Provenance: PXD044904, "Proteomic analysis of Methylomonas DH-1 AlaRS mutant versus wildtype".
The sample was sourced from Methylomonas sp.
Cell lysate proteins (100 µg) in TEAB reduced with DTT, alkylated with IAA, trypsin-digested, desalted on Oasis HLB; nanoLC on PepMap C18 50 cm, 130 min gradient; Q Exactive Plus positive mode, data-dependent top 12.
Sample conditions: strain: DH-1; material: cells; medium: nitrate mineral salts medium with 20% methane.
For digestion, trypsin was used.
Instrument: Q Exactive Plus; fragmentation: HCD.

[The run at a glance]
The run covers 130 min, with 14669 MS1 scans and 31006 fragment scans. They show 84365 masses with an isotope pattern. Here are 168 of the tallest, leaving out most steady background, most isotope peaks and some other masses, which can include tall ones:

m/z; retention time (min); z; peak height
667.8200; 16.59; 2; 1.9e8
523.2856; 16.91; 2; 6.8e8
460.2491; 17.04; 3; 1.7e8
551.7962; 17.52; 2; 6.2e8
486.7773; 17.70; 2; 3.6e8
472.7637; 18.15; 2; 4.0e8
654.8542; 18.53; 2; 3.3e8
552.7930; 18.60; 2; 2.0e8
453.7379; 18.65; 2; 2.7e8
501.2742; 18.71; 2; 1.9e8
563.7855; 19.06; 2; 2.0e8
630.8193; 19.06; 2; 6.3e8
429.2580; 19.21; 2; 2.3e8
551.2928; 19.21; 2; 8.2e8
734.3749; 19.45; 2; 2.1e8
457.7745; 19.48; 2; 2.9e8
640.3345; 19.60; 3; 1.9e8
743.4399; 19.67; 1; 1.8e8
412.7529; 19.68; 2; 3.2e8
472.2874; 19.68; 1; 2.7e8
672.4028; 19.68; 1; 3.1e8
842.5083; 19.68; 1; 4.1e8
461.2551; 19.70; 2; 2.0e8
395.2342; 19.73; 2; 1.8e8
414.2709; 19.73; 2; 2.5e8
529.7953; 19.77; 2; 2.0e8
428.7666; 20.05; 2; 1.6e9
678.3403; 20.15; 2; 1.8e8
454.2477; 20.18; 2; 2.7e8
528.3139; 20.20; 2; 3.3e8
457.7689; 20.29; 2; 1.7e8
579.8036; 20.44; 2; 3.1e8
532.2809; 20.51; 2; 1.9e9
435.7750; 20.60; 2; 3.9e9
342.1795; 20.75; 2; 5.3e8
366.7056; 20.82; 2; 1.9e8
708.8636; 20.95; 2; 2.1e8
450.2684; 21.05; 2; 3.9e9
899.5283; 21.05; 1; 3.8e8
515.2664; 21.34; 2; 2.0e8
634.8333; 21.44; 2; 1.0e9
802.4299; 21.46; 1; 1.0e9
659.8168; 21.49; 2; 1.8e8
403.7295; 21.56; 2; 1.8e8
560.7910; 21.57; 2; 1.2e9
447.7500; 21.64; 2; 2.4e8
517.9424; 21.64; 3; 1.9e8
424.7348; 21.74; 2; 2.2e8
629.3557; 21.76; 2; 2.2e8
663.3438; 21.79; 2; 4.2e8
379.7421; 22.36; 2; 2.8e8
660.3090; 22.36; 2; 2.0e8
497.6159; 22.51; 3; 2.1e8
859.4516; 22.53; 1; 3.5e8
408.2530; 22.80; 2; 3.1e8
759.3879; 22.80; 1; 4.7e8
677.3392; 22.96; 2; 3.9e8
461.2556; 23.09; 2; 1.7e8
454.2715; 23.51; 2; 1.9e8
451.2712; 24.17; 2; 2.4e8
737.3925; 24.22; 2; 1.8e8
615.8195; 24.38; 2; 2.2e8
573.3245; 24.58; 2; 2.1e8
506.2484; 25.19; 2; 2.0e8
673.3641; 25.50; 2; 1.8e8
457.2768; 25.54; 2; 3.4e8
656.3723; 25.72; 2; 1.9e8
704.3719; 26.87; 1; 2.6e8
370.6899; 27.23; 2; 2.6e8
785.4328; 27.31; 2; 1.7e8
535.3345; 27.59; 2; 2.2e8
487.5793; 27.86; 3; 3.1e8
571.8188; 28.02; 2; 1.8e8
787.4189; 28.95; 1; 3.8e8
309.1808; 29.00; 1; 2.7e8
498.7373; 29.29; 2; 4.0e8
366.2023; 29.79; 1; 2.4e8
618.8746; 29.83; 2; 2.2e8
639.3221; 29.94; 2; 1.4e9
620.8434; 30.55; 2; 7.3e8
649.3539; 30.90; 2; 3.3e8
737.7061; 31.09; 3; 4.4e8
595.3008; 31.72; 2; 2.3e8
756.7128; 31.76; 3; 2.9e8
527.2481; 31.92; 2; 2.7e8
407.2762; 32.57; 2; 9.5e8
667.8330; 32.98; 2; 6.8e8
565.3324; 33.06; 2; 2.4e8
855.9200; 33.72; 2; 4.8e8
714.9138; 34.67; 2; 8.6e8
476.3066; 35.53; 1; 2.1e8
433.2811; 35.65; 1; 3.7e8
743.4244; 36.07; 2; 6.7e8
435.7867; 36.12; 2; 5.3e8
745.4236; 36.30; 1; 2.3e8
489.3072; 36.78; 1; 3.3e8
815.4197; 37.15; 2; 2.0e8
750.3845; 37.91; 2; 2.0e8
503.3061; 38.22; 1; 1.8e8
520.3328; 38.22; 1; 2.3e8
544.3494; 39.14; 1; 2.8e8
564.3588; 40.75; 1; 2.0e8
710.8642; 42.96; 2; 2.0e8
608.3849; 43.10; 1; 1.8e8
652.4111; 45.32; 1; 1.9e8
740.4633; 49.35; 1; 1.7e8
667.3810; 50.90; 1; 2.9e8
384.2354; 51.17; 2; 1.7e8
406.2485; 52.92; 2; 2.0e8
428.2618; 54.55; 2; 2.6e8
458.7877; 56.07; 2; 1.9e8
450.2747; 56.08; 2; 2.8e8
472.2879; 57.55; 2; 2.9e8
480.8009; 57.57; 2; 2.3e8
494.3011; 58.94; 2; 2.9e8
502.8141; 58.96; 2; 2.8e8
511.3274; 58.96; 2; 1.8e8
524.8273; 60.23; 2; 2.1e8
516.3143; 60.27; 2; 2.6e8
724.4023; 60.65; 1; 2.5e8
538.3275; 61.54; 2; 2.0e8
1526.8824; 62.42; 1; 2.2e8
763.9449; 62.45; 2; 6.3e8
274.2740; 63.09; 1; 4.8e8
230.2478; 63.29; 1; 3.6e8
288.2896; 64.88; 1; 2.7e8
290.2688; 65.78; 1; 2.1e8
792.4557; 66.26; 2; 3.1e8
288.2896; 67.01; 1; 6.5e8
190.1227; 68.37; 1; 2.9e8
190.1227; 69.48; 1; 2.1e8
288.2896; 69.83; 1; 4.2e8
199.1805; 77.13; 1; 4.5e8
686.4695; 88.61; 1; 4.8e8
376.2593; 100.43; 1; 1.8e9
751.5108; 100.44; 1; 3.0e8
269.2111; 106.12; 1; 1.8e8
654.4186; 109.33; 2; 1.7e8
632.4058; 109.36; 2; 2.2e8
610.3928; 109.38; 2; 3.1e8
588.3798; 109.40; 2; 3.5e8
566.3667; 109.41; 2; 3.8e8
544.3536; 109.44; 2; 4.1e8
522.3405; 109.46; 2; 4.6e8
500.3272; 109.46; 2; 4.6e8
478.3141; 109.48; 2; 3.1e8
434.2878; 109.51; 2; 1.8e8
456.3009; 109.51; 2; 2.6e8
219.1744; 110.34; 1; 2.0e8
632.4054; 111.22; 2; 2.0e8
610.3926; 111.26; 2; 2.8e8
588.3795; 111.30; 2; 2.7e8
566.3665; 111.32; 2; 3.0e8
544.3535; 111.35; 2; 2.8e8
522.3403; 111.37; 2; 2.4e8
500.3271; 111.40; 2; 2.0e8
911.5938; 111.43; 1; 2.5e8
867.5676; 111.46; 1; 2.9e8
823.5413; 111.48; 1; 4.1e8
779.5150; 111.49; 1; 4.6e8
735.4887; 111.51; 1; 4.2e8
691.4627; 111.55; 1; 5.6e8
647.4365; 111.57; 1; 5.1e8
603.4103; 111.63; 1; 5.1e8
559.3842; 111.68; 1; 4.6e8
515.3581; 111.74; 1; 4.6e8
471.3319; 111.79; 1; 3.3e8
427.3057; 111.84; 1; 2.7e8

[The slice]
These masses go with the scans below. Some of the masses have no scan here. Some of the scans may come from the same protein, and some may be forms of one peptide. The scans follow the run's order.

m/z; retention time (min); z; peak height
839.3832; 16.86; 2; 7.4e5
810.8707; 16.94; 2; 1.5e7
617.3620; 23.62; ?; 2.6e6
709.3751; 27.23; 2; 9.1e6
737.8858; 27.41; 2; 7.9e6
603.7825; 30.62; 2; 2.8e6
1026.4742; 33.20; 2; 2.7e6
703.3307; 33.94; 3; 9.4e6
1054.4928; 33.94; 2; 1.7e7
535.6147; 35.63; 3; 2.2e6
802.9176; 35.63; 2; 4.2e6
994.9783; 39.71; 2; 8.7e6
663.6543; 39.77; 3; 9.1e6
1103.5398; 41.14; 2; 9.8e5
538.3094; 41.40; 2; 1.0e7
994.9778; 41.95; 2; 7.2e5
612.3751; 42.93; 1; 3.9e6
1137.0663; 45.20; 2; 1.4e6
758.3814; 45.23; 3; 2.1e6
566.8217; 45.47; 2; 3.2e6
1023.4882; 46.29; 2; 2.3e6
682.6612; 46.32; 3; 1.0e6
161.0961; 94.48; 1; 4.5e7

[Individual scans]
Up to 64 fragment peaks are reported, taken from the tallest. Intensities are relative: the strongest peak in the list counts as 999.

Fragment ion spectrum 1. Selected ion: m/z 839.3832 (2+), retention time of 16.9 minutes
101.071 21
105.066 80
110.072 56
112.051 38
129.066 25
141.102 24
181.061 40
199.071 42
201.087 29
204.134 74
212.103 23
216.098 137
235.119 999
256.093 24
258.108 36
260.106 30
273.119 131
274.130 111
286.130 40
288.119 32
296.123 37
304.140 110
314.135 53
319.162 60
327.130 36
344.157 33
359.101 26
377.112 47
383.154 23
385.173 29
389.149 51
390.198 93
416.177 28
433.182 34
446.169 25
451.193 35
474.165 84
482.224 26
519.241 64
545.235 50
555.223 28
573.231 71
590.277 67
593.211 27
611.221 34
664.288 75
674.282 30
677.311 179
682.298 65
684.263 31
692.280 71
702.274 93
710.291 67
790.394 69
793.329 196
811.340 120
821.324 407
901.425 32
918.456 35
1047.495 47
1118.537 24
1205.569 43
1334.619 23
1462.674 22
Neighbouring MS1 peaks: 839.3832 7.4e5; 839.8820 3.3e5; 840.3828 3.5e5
Labelled peaks: 101.071 [imm(Q)], 199.071 [b2-NH3], 204.134 [y1], 216.098 [b2], 256.093 [b3-NH3], 258.108 [internal GAE], 273.119 [b3], 288.119 [internal AES], 319.162 [y2], 327.130 [b4-NH3], 344.157 [b4], 390.198 [y3], 416.177 [internal SAEQ], 519.241 [y4], 590.277 [y5], 677.311 [y6], 790.394 [y7], 901.425 [y8-NH3], 918.456 [y8], 1047.495 [y9], 1118.537 [y10], 1205.569 [y11], 1334.619 [y12], 1462.674 [y14]
Call: SQGAESAEQISAEADK(cam)
Confidence: weak, 50%
Lower-ranked matches: SQGAESAEQISAEAD(cam)K (very weak, 25%)
The site of the modification is ambiguous.

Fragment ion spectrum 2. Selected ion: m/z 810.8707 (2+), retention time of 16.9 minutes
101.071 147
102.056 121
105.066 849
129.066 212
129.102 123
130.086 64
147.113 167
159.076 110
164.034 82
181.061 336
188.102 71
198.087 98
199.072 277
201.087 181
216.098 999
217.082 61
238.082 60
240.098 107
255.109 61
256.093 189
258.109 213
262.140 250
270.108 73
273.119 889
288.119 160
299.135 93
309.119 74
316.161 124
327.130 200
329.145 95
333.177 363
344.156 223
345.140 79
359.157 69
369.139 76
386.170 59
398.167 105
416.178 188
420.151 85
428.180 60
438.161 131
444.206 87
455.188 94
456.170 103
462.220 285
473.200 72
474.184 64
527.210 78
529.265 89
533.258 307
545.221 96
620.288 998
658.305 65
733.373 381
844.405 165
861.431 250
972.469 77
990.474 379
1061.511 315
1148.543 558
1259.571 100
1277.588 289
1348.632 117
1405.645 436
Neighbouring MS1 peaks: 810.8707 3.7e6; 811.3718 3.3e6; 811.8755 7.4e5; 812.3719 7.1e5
Labelled peaks: 101.071 [imm(Q)], 102.056 [imm(E)], 129.066 [internal GA], 129.102 [y1-H2O], 130.086 [y1-NH3], 147.113 [y1], 159.076 [internal SA], 188.102 [a2], 198.087 [b2-H2O], 199.072 [b2-NH3], 201.087 [internal AE], 216.098 [b2], 217.082 [internal ES], 240.098 [internal EQ-H2O], 255.109 [b3-H2O], 256.093 [b3-NH3], 258.109 [internal EQ], 262.140 [y2], 270.108 [internal AES-H2O], 273.119 [b3], 288.119 [internal AES], 316.161 [a4], 327.130 [b4-NH3], 329.145 [internal AEQ], 333.177 [y3], 344.156 [b4], 345.140 [internal GAES], 359.157 [internal AESA], 386.170 [internal QGAE], 416.178 [internal SAEQ], 444.206 [y4-H2O], 455.188 [b5-H2O], 456.170 [b5-NH3], 462.220 [y4], 473.200 [b5], 533.258 [y5], 620.288 [y6], 733.373 [y7], 844.405 [y8-NH3], 861.431 [y8], 972.469 [y9-H2O], 990.474 [y9], 1061.511 [y10], 1148.543 [y11], 1259.571 [y12-H2O], 1277.588 [y12], 1348.632 [y13], 1405.645 [y14]
Call: SQGAESAEQISAEADK
Confidence: very strong, 99%

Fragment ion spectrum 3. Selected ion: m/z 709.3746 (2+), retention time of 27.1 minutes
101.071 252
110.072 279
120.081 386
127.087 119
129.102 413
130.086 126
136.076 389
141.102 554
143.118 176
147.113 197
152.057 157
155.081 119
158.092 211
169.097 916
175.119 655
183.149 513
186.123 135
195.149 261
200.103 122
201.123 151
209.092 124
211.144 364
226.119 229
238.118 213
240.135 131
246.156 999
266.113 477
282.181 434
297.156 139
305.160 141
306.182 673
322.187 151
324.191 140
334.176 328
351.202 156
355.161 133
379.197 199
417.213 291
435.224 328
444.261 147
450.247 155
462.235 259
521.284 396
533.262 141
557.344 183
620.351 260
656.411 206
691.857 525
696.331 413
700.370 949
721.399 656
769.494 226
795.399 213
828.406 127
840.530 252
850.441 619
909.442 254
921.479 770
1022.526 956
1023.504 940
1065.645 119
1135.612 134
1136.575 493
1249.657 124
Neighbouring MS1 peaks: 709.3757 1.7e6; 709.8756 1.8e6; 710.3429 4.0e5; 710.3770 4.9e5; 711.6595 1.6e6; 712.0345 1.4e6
Labelled peaks: 120.081 [imm(F)], 141.102 [a2], 158.092 [y1-NH3], 169.097 [b2], 175.119 [y1], 246.156 [y2], 282.181 [b3], 435.224 [internal VSTF], 696.331 [y6], 700.370 [p-H2O(2+)], 795.399 [y7], 909.442 [y8], 1136.575 [y10], 1249.657 [y11]
Call: APIINNVSTFDAR
Confidence: strong, 95%

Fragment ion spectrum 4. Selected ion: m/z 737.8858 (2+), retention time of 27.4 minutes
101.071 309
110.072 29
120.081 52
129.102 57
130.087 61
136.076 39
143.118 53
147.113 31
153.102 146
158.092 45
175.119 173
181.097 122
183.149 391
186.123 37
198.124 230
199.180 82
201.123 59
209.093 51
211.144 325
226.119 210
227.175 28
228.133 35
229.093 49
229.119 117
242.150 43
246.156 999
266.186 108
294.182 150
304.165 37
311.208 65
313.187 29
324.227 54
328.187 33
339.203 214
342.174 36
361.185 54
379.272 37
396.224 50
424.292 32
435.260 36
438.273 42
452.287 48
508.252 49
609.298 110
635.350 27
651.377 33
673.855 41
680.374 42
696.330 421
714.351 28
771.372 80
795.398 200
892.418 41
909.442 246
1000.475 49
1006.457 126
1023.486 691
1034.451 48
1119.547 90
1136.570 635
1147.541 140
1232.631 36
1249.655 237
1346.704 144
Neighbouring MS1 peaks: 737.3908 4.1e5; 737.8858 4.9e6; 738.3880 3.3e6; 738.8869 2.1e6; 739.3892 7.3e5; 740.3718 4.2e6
Against scan 3, the neutral mass is about 57.02 Da heavier. The peaks in common include scan 3's y1, y2, y6, y7, y8, y10 and y11. Moved by the same mass: that scan's b2 to 226.119, b3 to 339.203.
Labelled peaks: 101.071 [a1], 120.081 [imm(F)], 158.092 [y1-NH3], 175.119 [y1], 183.149 [internal PI-CO], 198.124 [a2], 199.180 [internal II-CO], 211.144 [internal PI], 226.119 [b2], 227.175 [internal II], 228.133 [internal IN], 229.093 [internal NN], 246.156 [y2], 311.208 [a3], 324.227 [internal PII], 339.203 [b3], 342.174 [internal INN], 361.185 [y3], 424.292 [a4], 438.273 [internal PIIN], 452.287 [b4], 508.252 [y4], 609.298 [y5], 673.855 [y12(2+)], 680.374 [b6], 696.330 [y6], 795.398 [y7], 892.418 [y8-NH3], 909.442 [y8], 1006.457 [y9-NH3], 1023.486 [y9], 1119.547 [y10-NH3], 1136.570 [y10], 1232.631 [y11-NH3], 1249.655 [y11], 1346.704 [y12]
Call: (cam)-APIINNVSTFDAR
Confidence: moderate, 80%

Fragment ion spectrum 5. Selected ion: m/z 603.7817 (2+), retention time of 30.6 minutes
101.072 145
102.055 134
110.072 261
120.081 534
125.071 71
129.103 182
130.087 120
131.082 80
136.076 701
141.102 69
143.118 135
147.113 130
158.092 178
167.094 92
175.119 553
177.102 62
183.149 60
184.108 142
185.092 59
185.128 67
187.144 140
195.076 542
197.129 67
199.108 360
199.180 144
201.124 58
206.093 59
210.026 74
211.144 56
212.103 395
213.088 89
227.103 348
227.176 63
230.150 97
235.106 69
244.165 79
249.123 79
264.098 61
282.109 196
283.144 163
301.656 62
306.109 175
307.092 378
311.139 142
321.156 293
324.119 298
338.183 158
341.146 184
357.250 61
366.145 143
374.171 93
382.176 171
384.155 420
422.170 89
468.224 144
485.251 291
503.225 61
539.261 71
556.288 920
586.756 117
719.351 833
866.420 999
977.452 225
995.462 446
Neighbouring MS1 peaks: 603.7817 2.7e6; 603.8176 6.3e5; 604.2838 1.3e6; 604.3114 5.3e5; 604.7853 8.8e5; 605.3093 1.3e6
Labelled peaks: 102.055 [imm(E)], 120.081 [imm(F)], 136.076 [imm(Y)], 158.092 [y1-NH3], 175.119 [y1], 184.108 [a2], 195.076 [b2-NH3], 199.108 [internal PE-CO], 212.103 [b2], 227.103 [internal PE], 235.106 [internal YA], 283.144 [internal FY-CO], 311.139 [internal FY], 321.156 [y2-NH3], 324.119 [b3-NH3], 338.183 [y2], 341.146 [b3], 374.171 [internal PEF], 382.176 [internal FYA], 468.224 [y3-NH3], 485.251 [y3], 539.261 [y4-NH3], 556.288 [y4], 719.351 [y5], 866.420 [y6], 977.452 [y7-H2O], 995.462 [y7]
Call: NPEFYAFYR
Confidence: very strong, 99%

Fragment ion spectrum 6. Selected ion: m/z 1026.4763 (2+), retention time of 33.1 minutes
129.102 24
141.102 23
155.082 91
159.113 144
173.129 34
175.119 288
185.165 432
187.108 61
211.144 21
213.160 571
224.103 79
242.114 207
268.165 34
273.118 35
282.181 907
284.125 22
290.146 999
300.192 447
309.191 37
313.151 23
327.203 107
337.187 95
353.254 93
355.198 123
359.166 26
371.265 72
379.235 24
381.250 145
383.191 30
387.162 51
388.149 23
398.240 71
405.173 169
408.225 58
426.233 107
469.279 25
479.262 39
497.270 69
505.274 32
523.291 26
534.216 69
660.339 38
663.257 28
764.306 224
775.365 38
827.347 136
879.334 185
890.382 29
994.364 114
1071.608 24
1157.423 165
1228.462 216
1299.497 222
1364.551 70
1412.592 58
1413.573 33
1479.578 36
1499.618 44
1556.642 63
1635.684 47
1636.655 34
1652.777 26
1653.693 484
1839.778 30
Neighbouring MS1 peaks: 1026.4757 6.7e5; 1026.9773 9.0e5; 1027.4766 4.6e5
Labelled peaks: 155.082 [internal PG], 159.113 [internal VS-CO], 175.119 [y1], 185.165 [a2], 187.108 [internal VS], 213.160 [b2], 224.103 [internal PGS-H2O], 242.114 [internal PGS], 273.118 [y2-NH3], 282.181 [b3-H2O], 290.146 [y2], 300.192 [b3], 355.198 [internal PGSL], 381.250 [b4-H2O], 387.162 [y3-H2O], 388.149 [y3-NH3], 405.173 [y3], 426.233 [internal PGSLA], 497.270 [internal PGSLAA], 534.216 [y4], 663.257 [y5], 764.306 [y6], 827.347 [y15(2+)], 879.334 [y7], 994.364 [y8], 1157.423 [y9], 1228.462 [y10], 1299.497 [y11], 1412.592 [y12], 1499.618 [y13], 1556.642 [y14], 1635.684 [y15-H2O], 1636.655 [y15-NH3], 1653.693 [y15], 1839.778 [y17]
Call: LVSVPGSLAAYDDTEEN(deam)DR
Confidence: very strong, 99%

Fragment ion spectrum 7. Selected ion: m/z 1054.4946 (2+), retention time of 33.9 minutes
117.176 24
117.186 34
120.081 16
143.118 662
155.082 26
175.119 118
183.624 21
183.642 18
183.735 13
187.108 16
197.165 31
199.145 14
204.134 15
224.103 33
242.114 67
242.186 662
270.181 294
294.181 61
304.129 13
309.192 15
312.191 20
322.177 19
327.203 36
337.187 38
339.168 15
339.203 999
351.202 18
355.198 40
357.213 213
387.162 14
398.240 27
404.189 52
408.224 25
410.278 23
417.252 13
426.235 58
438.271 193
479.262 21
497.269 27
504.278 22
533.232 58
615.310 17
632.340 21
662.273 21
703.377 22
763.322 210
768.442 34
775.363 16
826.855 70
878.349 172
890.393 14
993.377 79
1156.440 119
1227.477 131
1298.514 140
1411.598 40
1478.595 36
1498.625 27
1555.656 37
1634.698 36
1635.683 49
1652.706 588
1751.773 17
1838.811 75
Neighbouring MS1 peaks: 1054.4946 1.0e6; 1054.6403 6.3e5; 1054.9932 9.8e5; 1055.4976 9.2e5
Labelled peaks: 143.118 [a1], 155.082 [internal PG], 175.119 [y1], 187.108 [internal VS], 224.103 [internal PGS-H2O], 242.114 [internal PGS], 242.186 [a2], 270.181 [b2], 339.203 [b3-H2O], 355.198 [internal PGSL], 357.213 [b3], 387.162 [y3-NH3], 404.189 [y3], 426.235 [internal PGSLA], 438.271 [b4-H2O], 497.269 [internal PGSLAA], 533.232 [y4], 662.273 [y5], 763.322 [y6], 826.855 [y15(2+)], 878.349 [y7], 993.377 [y8], 1156.440 [y9], 1227.477 [y10], 1298.514 [y11], 1411.598 [y12], 1498.625 [y13], 1555.656 [y14], 1634.698 [y15-H2O], 1635.683 [y15-NH3], 1652.706 [y15], 1751.773 [y16], 1838.811 [y17]
Call: (cam)-LVSVPGSLAAYDDTEENDR
Confidence: moderate, 70%

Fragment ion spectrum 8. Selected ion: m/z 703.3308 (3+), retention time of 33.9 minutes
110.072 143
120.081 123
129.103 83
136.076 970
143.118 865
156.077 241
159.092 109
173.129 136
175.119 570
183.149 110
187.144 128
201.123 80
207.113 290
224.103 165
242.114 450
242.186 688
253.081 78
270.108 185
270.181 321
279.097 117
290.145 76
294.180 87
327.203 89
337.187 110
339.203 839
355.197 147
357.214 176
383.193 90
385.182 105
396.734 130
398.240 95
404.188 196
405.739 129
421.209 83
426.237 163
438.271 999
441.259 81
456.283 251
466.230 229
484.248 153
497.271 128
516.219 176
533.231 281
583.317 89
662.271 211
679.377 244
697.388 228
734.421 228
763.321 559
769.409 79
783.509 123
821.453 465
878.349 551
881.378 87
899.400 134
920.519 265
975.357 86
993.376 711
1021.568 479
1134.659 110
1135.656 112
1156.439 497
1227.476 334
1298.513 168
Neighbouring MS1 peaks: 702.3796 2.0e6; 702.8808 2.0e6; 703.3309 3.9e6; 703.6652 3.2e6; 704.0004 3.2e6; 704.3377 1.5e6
Labelled peaks: 136.076 [imm(Y)], 143.118 [a1], 173.129 [internal SL-CO], 175.119 [y1], 201.123 [internal SL], 224.103 [internal PGS-H2O], 242.114 [internal PGS], 242.186 [a2], 270.181 [b2], 279.097 [internal YD], 290.145 [y2], 339.203 [b3-H2O], 355.197 [internal PGSL], 357.214 [b3], 404.188 [y3], 426.237 [internal PGSLA], 438.271 [b4-H2O], 456.283 [b4], 497.271 [internal PGSLAA], 533.231 [y4], 662.271 [y5], 679.377 [b7-H2O], 697.388 [b7], 763.321 [y6], 878.349 [y7], 975.357 [y8-H2O], 993.376 [y8], 1156.439 [y9], 1227.476 [y10], 1298.513 [y11]
Call: (cam)-LVSVPGSLAAYDDTEENDR
Confidence: moderate, 70%

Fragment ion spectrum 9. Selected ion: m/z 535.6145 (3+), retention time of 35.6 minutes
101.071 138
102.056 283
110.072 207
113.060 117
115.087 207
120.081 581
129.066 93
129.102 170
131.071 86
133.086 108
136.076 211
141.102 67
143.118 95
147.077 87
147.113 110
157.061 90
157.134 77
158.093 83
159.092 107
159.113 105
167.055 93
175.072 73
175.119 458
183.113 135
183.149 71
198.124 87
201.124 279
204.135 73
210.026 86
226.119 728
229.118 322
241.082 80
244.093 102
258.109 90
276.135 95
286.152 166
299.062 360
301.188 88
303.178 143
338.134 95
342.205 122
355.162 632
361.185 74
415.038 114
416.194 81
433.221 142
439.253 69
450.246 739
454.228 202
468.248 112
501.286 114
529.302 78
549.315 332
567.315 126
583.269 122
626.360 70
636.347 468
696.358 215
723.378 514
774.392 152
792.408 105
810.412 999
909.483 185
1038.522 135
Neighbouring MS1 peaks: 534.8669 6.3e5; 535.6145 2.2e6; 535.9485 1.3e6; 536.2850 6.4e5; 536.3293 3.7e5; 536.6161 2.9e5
Labelled peaks: 101.071 [imm(Q)], 102.056 [imm(E)], 120.081 [imm(F)], 147.077 [internal SS-CO], 157.061 [internal SS-H2O], 158.093 [y1-NH3], 175.072 [internal SS], 175.119 [y1], 198.124 [internal PQ-CO], 201.124 [a2], 226.119 [internal PQ], 229.118 [b2], 258.109 [internal QE], 276.135 [internal FQ], 286.152 [y2-NH3], 303.178 [y2], 342.205 [b3], 355.162 [internal PQE], 433.221 [y3-NH3], 439.253 [b4], 450.246 [y3], 454.228 [internal DLPQ], 468.248 [internal LPQE], 549.315 [y4], 567.315 [b5], 636.347 [y5], 696.358 [b6], 723.378 [y6], 792.408 [y7-H2O], 810.412 [y7], 909.483 [y8], 1038.522 [y9]
Call: IDLPQEVSSSVFQR
Confidence: very strong, 99%

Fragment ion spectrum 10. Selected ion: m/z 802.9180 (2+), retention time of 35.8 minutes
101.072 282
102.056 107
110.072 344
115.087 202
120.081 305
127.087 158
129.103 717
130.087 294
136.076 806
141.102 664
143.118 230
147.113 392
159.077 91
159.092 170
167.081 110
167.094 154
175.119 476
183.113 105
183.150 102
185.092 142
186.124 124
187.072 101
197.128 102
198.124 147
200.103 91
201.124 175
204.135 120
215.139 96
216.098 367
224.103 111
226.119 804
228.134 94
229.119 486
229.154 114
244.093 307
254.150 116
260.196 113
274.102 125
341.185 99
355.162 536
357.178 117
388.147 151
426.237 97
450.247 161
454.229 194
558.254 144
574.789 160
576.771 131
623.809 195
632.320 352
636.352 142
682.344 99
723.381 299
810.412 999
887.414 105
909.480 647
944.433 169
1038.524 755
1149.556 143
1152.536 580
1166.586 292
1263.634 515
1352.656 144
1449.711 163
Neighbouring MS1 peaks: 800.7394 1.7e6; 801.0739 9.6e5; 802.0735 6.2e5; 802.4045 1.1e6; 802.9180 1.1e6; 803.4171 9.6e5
The same neutral mass as scan 9, in a different charge state and at about the same time. The peaks in common include scan 9's b2, y1, y3, y5, y6, y7, y8 and y9.
Labelled peaks: 101.072 [imm(Q)], 102.056 [imm(E)], 120.081 [imm(F)], 175.119 [y1], 201.124 [a2], 229.119 [b2], 355.162 [internal PQE], 357.178 [internal QEV], 450.247 [y3], 454.229 [internal DLPQ], 574.789 [y10-H2O(2+)], 623.809 [y11-NH3(2+)], 632.320 [y11(2+)], 636.352 [y5], 723.381 [y6], 810.412 [y7], 909.480 [y8], 1038.524 [y9], 1149.556 [y10-NH3], 1166.586 [y10], 1263.634 [y11]
Call: IDLPQEVSSSVFQR
Confidence: very strong, 99%

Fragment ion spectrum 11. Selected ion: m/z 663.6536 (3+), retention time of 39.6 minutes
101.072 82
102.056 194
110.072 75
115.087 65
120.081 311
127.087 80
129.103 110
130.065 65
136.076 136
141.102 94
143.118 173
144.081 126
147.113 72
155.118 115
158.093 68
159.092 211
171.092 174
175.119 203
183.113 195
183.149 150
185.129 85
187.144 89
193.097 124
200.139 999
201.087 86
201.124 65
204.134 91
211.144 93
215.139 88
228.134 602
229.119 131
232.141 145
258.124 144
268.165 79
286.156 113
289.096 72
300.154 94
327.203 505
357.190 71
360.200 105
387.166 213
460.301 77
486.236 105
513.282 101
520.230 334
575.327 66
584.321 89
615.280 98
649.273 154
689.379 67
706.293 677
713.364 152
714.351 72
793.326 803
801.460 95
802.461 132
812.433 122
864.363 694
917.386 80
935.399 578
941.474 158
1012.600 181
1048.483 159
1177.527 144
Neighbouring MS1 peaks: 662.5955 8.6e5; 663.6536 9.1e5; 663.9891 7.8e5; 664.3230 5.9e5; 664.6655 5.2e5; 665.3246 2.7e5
Labelled peaks: 101.072 [imm(Q)], 102.056 [imm(E)], 158.093 [y1-NH3], 159.092 [imm(W)], 175.119 [y1], 185.129 [internal IA], 200.139 [a2], 201.087 [internal AE], 201.124 [internal EV-CO], 228.134 [b2], 229.119 [internal EV], 232.141 [y2], 258.124 [internal WA], 286.156 [internal VW], 289.096 [internal C(cam)Q], 300.154 [internal AEV], 327.203 [b3], 357.190 [internal VWA], 360.200 [y3], 387.166 [internal WAE], 486.236 [internal VWAE], 513.282 [b4], 520.230 [y4], 584.321 [b5], 649.273 [y5], 706.293 [y6], 713.364 [b6], 793.326 [y7], 812.433 [b7], 864.363 [y8], 917.386 [y9-H2O], 935.399 [y9], 941.474 [b8], 1048.483 [y10], 1177.527 [y11]
Call: NLVWAEVEIAASGEC(cam)QGR
Confidence: very strong, 99%

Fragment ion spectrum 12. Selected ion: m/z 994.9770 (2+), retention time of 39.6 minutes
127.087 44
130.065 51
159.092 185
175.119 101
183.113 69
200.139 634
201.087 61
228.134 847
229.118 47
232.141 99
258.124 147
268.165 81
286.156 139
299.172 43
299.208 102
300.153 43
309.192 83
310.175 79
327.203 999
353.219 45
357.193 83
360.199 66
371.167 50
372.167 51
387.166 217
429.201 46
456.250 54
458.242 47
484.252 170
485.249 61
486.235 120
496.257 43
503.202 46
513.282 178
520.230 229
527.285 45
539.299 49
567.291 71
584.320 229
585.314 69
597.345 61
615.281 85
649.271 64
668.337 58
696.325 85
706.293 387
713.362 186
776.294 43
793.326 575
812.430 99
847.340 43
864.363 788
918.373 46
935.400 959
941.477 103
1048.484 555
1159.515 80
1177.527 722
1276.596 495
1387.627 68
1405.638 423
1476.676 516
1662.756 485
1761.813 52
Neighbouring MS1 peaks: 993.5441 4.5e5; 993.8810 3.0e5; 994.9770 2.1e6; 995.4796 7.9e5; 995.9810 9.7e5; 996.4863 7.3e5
Same neutral mass as scan 11, in a different charge state and at about the same time. Shared peaks include scan 11's y4, y5, y6, y7, y8, y9, y10 and y11.
Labelled peaks: 159.092 [imm(W)], 175.119 [y1], 200.139 [a2], 201.087 [internal AE], 228.134 [b2], 229.118 [internal EV], 232.141 [y2], 258.124 [internal WA], 286.156 [internal VW], 299.208 [a3], 300.153 [internal AEV], 309.192 [b3-H2O], 310.175 [b3-NH3], 327.203 [b3], 357.193 [internal VWA], 360.199 [y3], 387.166 [internal WAE], 429.201 [internal AEVE], 486.235 [internal VWAE], 496.257 [b4-NH3], 503.202 [y4-NH3], 513.282 [b4], 520.230 [y4], 567.291 [b5-NH3], 584.320 [b5], 649.271 [y5], 706.293 [y6], 713.362 [b6], 776.294 [y7-NH3], 793.326 [y7], 812.430 [b7], 847.340 [y8-NH3], 864.363 [y8], 918.373 [y9-NH3], 935.400 [y9], 941.477 [b8], 1048.484 [y10], 1159.515 [y11-H2O], 1177.527 [y11], 1276.596 [y12], 1387.627 [y13-H2O], 1405.638 [y13], 1476.676 [y14], 1662.756 [y15], 1761.813 [y16]
Call: NLVWAEVEIAASGEC(cam)QGR
Confidence: very strong, 99%

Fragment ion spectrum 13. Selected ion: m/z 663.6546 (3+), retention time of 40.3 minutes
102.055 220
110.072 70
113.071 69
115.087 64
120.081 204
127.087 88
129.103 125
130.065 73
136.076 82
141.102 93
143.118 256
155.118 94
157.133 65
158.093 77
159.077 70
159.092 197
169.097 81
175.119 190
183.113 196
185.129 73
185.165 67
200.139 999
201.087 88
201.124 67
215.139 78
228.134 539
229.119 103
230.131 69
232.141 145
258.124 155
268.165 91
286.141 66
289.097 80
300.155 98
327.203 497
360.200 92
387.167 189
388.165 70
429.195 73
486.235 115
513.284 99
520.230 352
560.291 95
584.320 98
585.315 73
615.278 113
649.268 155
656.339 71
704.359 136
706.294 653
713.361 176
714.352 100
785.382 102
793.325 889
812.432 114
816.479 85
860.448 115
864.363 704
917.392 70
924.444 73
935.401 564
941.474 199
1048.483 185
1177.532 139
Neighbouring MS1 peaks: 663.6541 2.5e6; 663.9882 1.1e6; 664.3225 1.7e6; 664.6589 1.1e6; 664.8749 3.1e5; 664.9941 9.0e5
The same neutral mass as scan 12, in a different charge state. Shared peaks include that scan's y4, y5, y6, y7, y8, y9, y10 and y11.
Labelled peaks: 102.055 [imm(E)], 157.133 [internal IA-CO], 158.093 [y1-NH3], 159.077 [internal AS], 159.092 [imm(W)], 175.119 [y1], 185.129 [internal IA], 200.139 [a2], 201.087 [internal AE], 201.124 [internal EV-CO], 228.134 [b2], 229.119 [internal EV], 230.131 [internal WA-CO], 232.141 [y2], 258.124 [internal WA], 289.097 [internal C(cam)Q], 300.155 [internal AEV], 327.203 [b3], 360.200 [y3], 387.167 [internal WAE], 388.165 [y7-H2O(2+)], 429.195 [internal AEVE], 486.235 [internal VWAE], 513.284 [b4], 520.230 [y4], 584.320 [b5], 649.268 [y5], 706.294 [y6], 713.361 [b6], 793.325 [y7], 812.432 [b7], 864.363 [y8], 917.392 [y9-H2O], 924.444 [b8-NH3], 935.401 [y9], 941.474 [b8], 1048.483 [y10], 1177.532 [y11]
Call: NLVWAEVEIAASGEC(cam)QGR
Confidence: very strong, 99%

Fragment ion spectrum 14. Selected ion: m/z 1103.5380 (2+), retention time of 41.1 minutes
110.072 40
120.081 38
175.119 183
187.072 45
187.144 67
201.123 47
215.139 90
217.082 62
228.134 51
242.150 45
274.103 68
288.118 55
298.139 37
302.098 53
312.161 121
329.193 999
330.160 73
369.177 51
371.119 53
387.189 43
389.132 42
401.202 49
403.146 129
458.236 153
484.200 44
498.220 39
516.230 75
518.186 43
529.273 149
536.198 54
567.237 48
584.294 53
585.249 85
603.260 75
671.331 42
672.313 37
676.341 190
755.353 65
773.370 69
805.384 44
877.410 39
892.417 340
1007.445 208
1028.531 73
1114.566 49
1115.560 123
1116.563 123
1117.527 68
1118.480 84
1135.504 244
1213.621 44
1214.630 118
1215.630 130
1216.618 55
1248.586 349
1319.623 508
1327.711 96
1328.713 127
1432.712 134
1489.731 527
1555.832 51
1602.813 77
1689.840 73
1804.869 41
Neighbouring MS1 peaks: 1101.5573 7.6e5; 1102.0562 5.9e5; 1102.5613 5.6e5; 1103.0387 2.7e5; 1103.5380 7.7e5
Labelled peaks: no assignments
Call: unknown

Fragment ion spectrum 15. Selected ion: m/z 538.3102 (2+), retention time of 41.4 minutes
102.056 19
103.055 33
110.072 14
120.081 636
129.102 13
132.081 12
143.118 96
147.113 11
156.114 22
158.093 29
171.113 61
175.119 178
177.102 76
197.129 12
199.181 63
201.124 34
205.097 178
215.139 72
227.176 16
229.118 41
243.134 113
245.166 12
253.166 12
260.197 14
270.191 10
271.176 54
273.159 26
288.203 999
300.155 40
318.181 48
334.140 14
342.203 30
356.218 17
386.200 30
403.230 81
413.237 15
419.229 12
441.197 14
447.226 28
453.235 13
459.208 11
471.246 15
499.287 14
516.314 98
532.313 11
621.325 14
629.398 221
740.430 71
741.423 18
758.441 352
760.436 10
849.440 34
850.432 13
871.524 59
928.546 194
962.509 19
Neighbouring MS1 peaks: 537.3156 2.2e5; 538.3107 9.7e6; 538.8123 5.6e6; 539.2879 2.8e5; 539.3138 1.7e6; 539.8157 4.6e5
Labelled peaks: 102.056 [imm(E)], 120.081 [imm(F)], 143.118 [internal GI-CO], 158.093 [y1-NH3], 171.113 [internal GI], 175.119 [y1], 177.102 [a2], 199.181 [internal LI-CO], 201.124 [internal ID-CO], 205.097 [b2], 215.139 [internal IE-CO], 227.176 [internal LI], 229.118 [internal ID], 243.134 [internal IE], 270.191 [y2-H2O], 271.176 [y2-NH3], 288.203 [y2], 300.155 [internal GIE], 318.181 [b3], 342.203 [internal LID], 356.218 [internal IEL], 386.200 [y3-NH3], 403.230 [y3], 413.237 [internal GIEL], 419.229 [a4], 447.226 [b4], 471.246 [internal ELID], 499.287 [y4-NH3], 516.314 [y4], 629.398 [y5], 740.430 [y6-H2O], 758.441 [y6], 871.524 [y7], 928.546 [y8]
Call: FGIELIDIR
Confidence: very strong, 99%

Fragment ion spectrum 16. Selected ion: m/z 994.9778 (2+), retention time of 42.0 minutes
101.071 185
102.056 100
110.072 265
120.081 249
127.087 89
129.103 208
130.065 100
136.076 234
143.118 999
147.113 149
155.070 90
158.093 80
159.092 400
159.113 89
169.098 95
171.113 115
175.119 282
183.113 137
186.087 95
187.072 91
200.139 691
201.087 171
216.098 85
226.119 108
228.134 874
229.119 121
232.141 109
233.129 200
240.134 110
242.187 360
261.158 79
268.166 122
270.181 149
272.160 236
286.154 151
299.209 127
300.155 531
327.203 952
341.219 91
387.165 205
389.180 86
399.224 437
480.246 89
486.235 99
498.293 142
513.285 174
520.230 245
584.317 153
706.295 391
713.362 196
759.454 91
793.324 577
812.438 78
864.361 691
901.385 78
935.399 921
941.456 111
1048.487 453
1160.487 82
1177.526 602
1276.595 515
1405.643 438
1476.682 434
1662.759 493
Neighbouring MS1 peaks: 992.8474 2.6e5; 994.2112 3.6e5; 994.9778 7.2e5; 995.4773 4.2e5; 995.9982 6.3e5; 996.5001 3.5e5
Same neutral mass as scan 13, in a different charge state, but 2 min later. Recurring here: that scan's y2, y4, y6, y7, y8, y9, y10 and y11.
Labelled peaks: 101.071 [imm(Q)], 102.056 [imm(E)], 158.093 [y1-NH3], 159.092 [imm(W)], 175.119 [y1], 186.087 [internal QG], 187.072 [internal GE], 200.139 [a2], 201.087 [internal AE], 216.098 [internal ASG], 228.134 [b2], 229.119 [internal EV], 232.141 [y2], 286.154 [internal VW], 299.209 [a3], 300.155 [internal AEV], 327.203 [b3], 387.165 [internal WAE], 486.235 [internal VWAE], 513.285 [b4], 520.230 [y4], 584.317 [b5], 706.295 [y6], 713.362 [b6], 793.324 [y7], 812.438 [b7], 864.361 [y8], 935.399 [y9], 1048.487 [y10], 1160.487 [y11-NH3], 1177.526 [y11], 1276.595 [y12], 1405.643 [y13], 1476.682 [y14], 1662.759 [y15]
Call: NLVWAEVEIAASGEC(cam)QGR
Confidence: very strong, 99%

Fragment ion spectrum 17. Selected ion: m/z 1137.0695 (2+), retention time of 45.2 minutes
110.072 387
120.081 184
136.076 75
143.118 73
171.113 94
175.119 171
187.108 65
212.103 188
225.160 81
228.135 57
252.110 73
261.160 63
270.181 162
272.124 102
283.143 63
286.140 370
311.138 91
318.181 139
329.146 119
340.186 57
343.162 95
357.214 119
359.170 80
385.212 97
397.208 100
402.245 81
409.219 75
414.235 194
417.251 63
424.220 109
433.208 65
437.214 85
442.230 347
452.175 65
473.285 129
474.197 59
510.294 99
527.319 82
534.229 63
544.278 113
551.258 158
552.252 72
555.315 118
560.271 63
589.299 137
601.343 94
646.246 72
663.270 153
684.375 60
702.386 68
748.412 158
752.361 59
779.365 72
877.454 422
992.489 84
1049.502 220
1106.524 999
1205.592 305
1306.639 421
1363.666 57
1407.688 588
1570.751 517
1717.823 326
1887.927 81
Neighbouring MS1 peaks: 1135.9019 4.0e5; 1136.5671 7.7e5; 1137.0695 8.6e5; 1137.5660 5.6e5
Labelled peaks: 120.081 [imm(F)], 136.076 [imm(Y)], 143.118 [a2], 171.113 [b2], 175.119 [y1], 228.135 [internal NL], 261.160 [internal LF], 270.181 [internal VGL], 272.124 [internal GDV], 283.143 [internal FY-CO], 286.140 [b3], 311.138 [internal FY], 318.181 [internal GLF], 329.146 [internal GDVG], 357.214 [a4], 385.212 [b4], 402.245 [y3], 414.235 [a5], 417.251 [internal VGLF], 424.220 [b5-H2O], 442.230 [b5], 473.285 [y4], 527.319 [a6], 555.315 [b6], 601.343 [y5], 684.375 [b7-H2O], 702.386 [b7], 748.412 [y6], 877.454 [y7], 992.489 [y8], 1049.502 [y9], 1106.524 [y10], 1205.592 [y11], 1306.639 [y12], 1407.688 [y13], 1570.751 [y14], 1717.823 [y15], 1887.927 [y17]
Call: IGDVGLFYTTVGGDEFQANLR isolated at M+1
Confidence: very strong, 99%

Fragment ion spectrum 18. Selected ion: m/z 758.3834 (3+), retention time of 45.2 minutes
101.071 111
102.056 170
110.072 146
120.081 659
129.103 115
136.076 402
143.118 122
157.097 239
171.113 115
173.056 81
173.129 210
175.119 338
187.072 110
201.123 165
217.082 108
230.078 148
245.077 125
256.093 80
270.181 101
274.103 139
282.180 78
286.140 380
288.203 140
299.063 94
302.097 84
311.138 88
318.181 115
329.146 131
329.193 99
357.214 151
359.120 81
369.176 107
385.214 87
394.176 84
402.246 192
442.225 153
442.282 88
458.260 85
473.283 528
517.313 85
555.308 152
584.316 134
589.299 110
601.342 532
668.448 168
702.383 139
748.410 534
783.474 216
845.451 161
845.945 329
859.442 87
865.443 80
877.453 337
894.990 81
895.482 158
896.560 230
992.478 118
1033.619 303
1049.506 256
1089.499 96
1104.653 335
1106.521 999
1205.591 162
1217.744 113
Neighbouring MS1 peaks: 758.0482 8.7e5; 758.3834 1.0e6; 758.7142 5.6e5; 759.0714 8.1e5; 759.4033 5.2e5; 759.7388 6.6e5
Labelled peaks: 101.071 [imm(Q)], 102.056 [imm(E)], 120.081 [imm(F)], 129.103 [internal VG-CO], 136.076 [imm(Y)], 143.118 [a2], 157.097 [internal VG], 171.113 [b2], 173.056 [internal GD], 173.129 [internal TV-CO], 175.119 [y1], 201.123 [internal TV], 217.082 [internal DE-CO], 230.078 [internal GGD], 245.077 [internal DE], 270.181 [internal VGL], 286.140 [b3], 288.203 [y2], 302.097 [internal GDE], 311.138 [internal FY], 318.181 [internal GLF], 329.146 [internal GDVG], 359.120 [internal GGDE], 402.246 [y3], 442.225 [b5], 473.283 [y4], 584.316 [y5-NH3], 601.342 [y5], 702.383 [b7], 748.410 [y6], 859.442 [y7-H2O], 865.443 [b8], 877.453 [y7], 992.478 [y8], 1049.506 [y9], 1089.499 [y10-NH3], 1106.521 [y10], 1205.591 [y11]
Call: IGDVGLFYTTVGGDEFQANLR isolated at M+1
Confidence: very strong, 99%

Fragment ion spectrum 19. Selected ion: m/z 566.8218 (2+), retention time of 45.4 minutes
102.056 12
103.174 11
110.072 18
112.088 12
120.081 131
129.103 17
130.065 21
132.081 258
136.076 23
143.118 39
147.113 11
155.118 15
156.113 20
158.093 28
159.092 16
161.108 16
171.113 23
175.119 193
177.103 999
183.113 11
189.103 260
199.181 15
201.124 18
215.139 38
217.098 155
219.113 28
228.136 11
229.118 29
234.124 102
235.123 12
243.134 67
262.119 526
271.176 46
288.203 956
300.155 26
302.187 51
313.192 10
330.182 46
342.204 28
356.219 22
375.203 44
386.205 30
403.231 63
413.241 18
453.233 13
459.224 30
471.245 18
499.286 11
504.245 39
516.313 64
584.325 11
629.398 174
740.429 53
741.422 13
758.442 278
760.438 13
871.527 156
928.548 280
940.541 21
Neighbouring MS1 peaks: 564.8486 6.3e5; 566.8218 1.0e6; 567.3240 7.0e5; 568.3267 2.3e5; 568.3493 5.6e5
Relative to scan 15, the neutral mass is about 57.02 Da heavier. Recurring here: that scan's y1, y2, y3, y4, y5, y6, y7 and y8. Shifted by that mass: that scan's b2 to 262.119, b3 to 375.203, b4 to 504.245.
Labelled peaks: 102.056 [imm(E)], 112.088 [imm(R-NH3)], 120.081 [imm(F)], 143.118 [internal GI-CO], 158.093 [y1-NH3], 171.113 [internal GI], 175.119 [y1], 177.103 [a1], 201.124 [internal ID-CO], 215.139 [internal IE-CO], 229.118 [internal ID], 234.124 [a2], 243.134 [internal IE], 262.119 [b2], 271.176 [y2-NH3], 288.203 [y2], 300.155 [internal GIE], 342.204 [internal LID], 356.219 [internal IEL], 375.203 [b3], 386.205 [y3-NH3], 403.231 [y3], 413.241 [internal GIEL], 471.245 [internal ELID], 499.286 [y4-NH3], 504.245 [b4], 516.313 [y4], 629.398 [y5], 740.429 [y6-H2O], 741.422 [y6-NH3], 758.442 [y6], 871.527 [y7], 928.548 [y8]
Call: (cam)-FGIELIDIR
Confidence: strong, 90%

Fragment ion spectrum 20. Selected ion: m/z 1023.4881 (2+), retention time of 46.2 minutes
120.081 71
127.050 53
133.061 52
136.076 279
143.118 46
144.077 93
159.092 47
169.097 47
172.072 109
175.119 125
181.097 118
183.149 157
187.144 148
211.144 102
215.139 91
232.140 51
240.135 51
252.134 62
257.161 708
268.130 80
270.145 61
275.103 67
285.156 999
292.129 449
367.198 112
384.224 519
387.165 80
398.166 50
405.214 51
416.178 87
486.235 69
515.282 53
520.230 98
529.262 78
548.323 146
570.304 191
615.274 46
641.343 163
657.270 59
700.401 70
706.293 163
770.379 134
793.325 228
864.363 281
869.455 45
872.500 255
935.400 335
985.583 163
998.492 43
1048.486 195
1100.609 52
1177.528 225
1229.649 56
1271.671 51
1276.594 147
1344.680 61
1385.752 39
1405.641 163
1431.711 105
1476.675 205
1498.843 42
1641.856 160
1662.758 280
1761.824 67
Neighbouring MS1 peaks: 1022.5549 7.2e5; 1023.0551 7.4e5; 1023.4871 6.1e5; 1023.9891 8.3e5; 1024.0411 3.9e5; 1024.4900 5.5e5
Relative to scan 13, the neutral mass is about 57.02 Da heavier. Recurring here: scan 13's y2, y4, y6, y7, y8, y9, y10 and y11. Shifted by that mass: that scan's b2 to 285.156, b3 to 384.224, b4 to 570.304, b5 to 641.343, b6 to 770.379.
Labelled peaks: 144.077 [a1], 159.092 [imm(W)], 172.072 [b1], 175.119 [y1], 232.140 [y2], 257.161 [a2], 268.130 [b2-NH3], 285.156 [b2], 367.198 [b3-NH3], 384.224 [b3], 387.165 [internal WAE], 486.235 [internal VWAE], 520.230 [y4], 570.304 [b4], 641.343 [b5], 706.293 [y6], 770.379 [b6], 793.325 [y7], 864.363 [y8], 869.455 [b7], 935.400 [y9], 998.492 [b8], 1048.486 [y10], 1177.528 [y11], 1276.594 [y12], 1405.641 [y13], 1476.675 [y14], 1662.758 [y15], 1761.824 [y16]
Call: (cam)-NLVWAEVEIAASGEC(cam)QGR
Confidence: strong, 90%

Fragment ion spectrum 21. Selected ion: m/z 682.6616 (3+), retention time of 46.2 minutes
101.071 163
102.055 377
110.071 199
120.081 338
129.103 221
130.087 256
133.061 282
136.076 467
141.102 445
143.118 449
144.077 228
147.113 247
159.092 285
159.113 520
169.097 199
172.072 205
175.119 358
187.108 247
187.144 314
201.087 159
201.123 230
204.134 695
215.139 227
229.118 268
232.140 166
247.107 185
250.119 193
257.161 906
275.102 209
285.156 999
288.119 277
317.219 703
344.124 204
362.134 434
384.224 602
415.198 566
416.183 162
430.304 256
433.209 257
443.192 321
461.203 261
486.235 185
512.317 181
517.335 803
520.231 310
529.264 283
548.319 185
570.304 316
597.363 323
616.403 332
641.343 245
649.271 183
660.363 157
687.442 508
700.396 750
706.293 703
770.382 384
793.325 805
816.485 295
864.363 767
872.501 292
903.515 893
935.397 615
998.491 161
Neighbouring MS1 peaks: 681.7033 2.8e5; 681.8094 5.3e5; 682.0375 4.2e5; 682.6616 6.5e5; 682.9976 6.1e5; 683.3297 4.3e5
The same neutral mass as scan 20, at another charge and at about the same time. Recurring here: scan 20's b8, y1, y2, y4, y6, y7, y8 and y9.
Labelled peaks: 101.071 [imm(Q)], 102.055 [imm(E)], 144.077 [a1], 159.092 [imm(W)], 172.072 [b1], 175.119 [y1], 232.140 [y2], 257.161 [a2], 285.156 [b2], 384.224 [b3], 486.235 [internal VWAE], 520.231 [y4], 570.304 [b4], 641.343 [b5], 649.271 [y5], 706.293 [y6], 770.382 [b6], 793.325 [y7], 864.363 [y8], 935.397 [y9], 998.491 [b8]
Call: (cam)-NLVWAEVEIAASGEC(cam)QGR
Confidence: strong, 90%

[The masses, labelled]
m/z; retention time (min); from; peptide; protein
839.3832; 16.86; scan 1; SQGAESAEQISAEADK(cam) (uncertain); Protein HflC (A0A177MN91), if the peptide is right
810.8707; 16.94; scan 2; SQGAESAEQISAEADK; Protein HflC (A0A177MN91)
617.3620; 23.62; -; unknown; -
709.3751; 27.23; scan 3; APIINNVSTFDAR; a variant or close relative of Protein HflC (A0A177MN91)
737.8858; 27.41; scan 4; (cam)-APIINNVSTFDAR (uncertain); a variant or close relative of Protein HflC (A0A177MN91), if the peptide is right
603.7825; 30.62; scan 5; NPEFYAFYR; Protein HflC (A0A177MN91)
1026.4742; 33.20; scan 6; LVSVPGSLAAYDDTEEN(deam)DR; Uncharacterized protein (A0A291IH25)
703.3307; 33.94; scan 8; (cam)-LVSVPGSLAAYDDTEENDR (uncertain); Uncharacterized protein (A0A291IH25), if the peptide is right
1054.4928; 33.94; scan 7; (cam)-LVSVPGSLAAYDDTEENDR (uncertain); Uncharacterized protein (A0A291IH25), if the peptide is right
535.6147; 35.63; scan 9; IDLPQEVSSSVFQR; a variant or close relative of Protein HflC (A0A177MN91)
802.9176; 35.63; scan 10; IDLPQEVSSSVFQR; a variant or close relative of Protein HflC (A0A177MN91)
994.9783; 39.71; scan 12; NLVWAEVEIAASGEC(cam)QGR; Uncharacterized protein (A0A291IH25)
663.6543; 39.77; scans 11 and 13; NLVWAEVEIAASGEC(cam)QGR; Uncharacterized protein (A0A291IH25)
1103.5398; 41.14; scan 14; unknown; -
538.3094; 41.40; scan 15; FGIELIDIR; Protein HflC (A0A177MN91)
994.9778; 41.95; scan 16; NLVWAEVEIAASGEC(cam)QGR; Uncharacterized protein (A0A291IH25)
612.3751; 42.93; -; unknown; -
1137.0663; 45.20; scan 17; IGDVGLFYTTVGGDEFQANLR isolated at M+1; Protein HflC (A0A177MN91)
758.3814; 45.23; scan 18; IGDVGLFYTTVGGDEFQANLR isolated at M+1; Protein HflC (A0A177MN91)
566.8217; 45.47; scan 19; (cam)-FGIELIDIR; Protein HflC (A0A177MN91)
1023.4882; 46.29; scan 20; (cam)-NLVWAEVEIAASGEC(cam)QGR; Uncharacterized protein (A0A291IH25)
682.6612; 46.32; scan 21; (cam)-NLVWAEVEIAASGEC(cam)QGR; Uncharacterized protein (A0A291IH25)
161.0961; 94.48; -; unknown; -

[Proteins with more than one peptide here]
- Scans 2, 3, 5, 9, 10, 15, 17, 18 and 19: 6 peptides of Protein HflC (A1332_09295, A0A177MN91, Methylomonas methanica) or of its close relatives. Scans 1 and 4 may belong here too.
- Scans 6, 11, 12, 13, 16, 20 and 21: 2 peptides of Uncharacterized protein (A1356_18860, A0A291IH25, Methylomonas koyamae). These scans cover residues 104-122 and 148-165 of its 175 residues. Scans 7 and 8 may belong here too.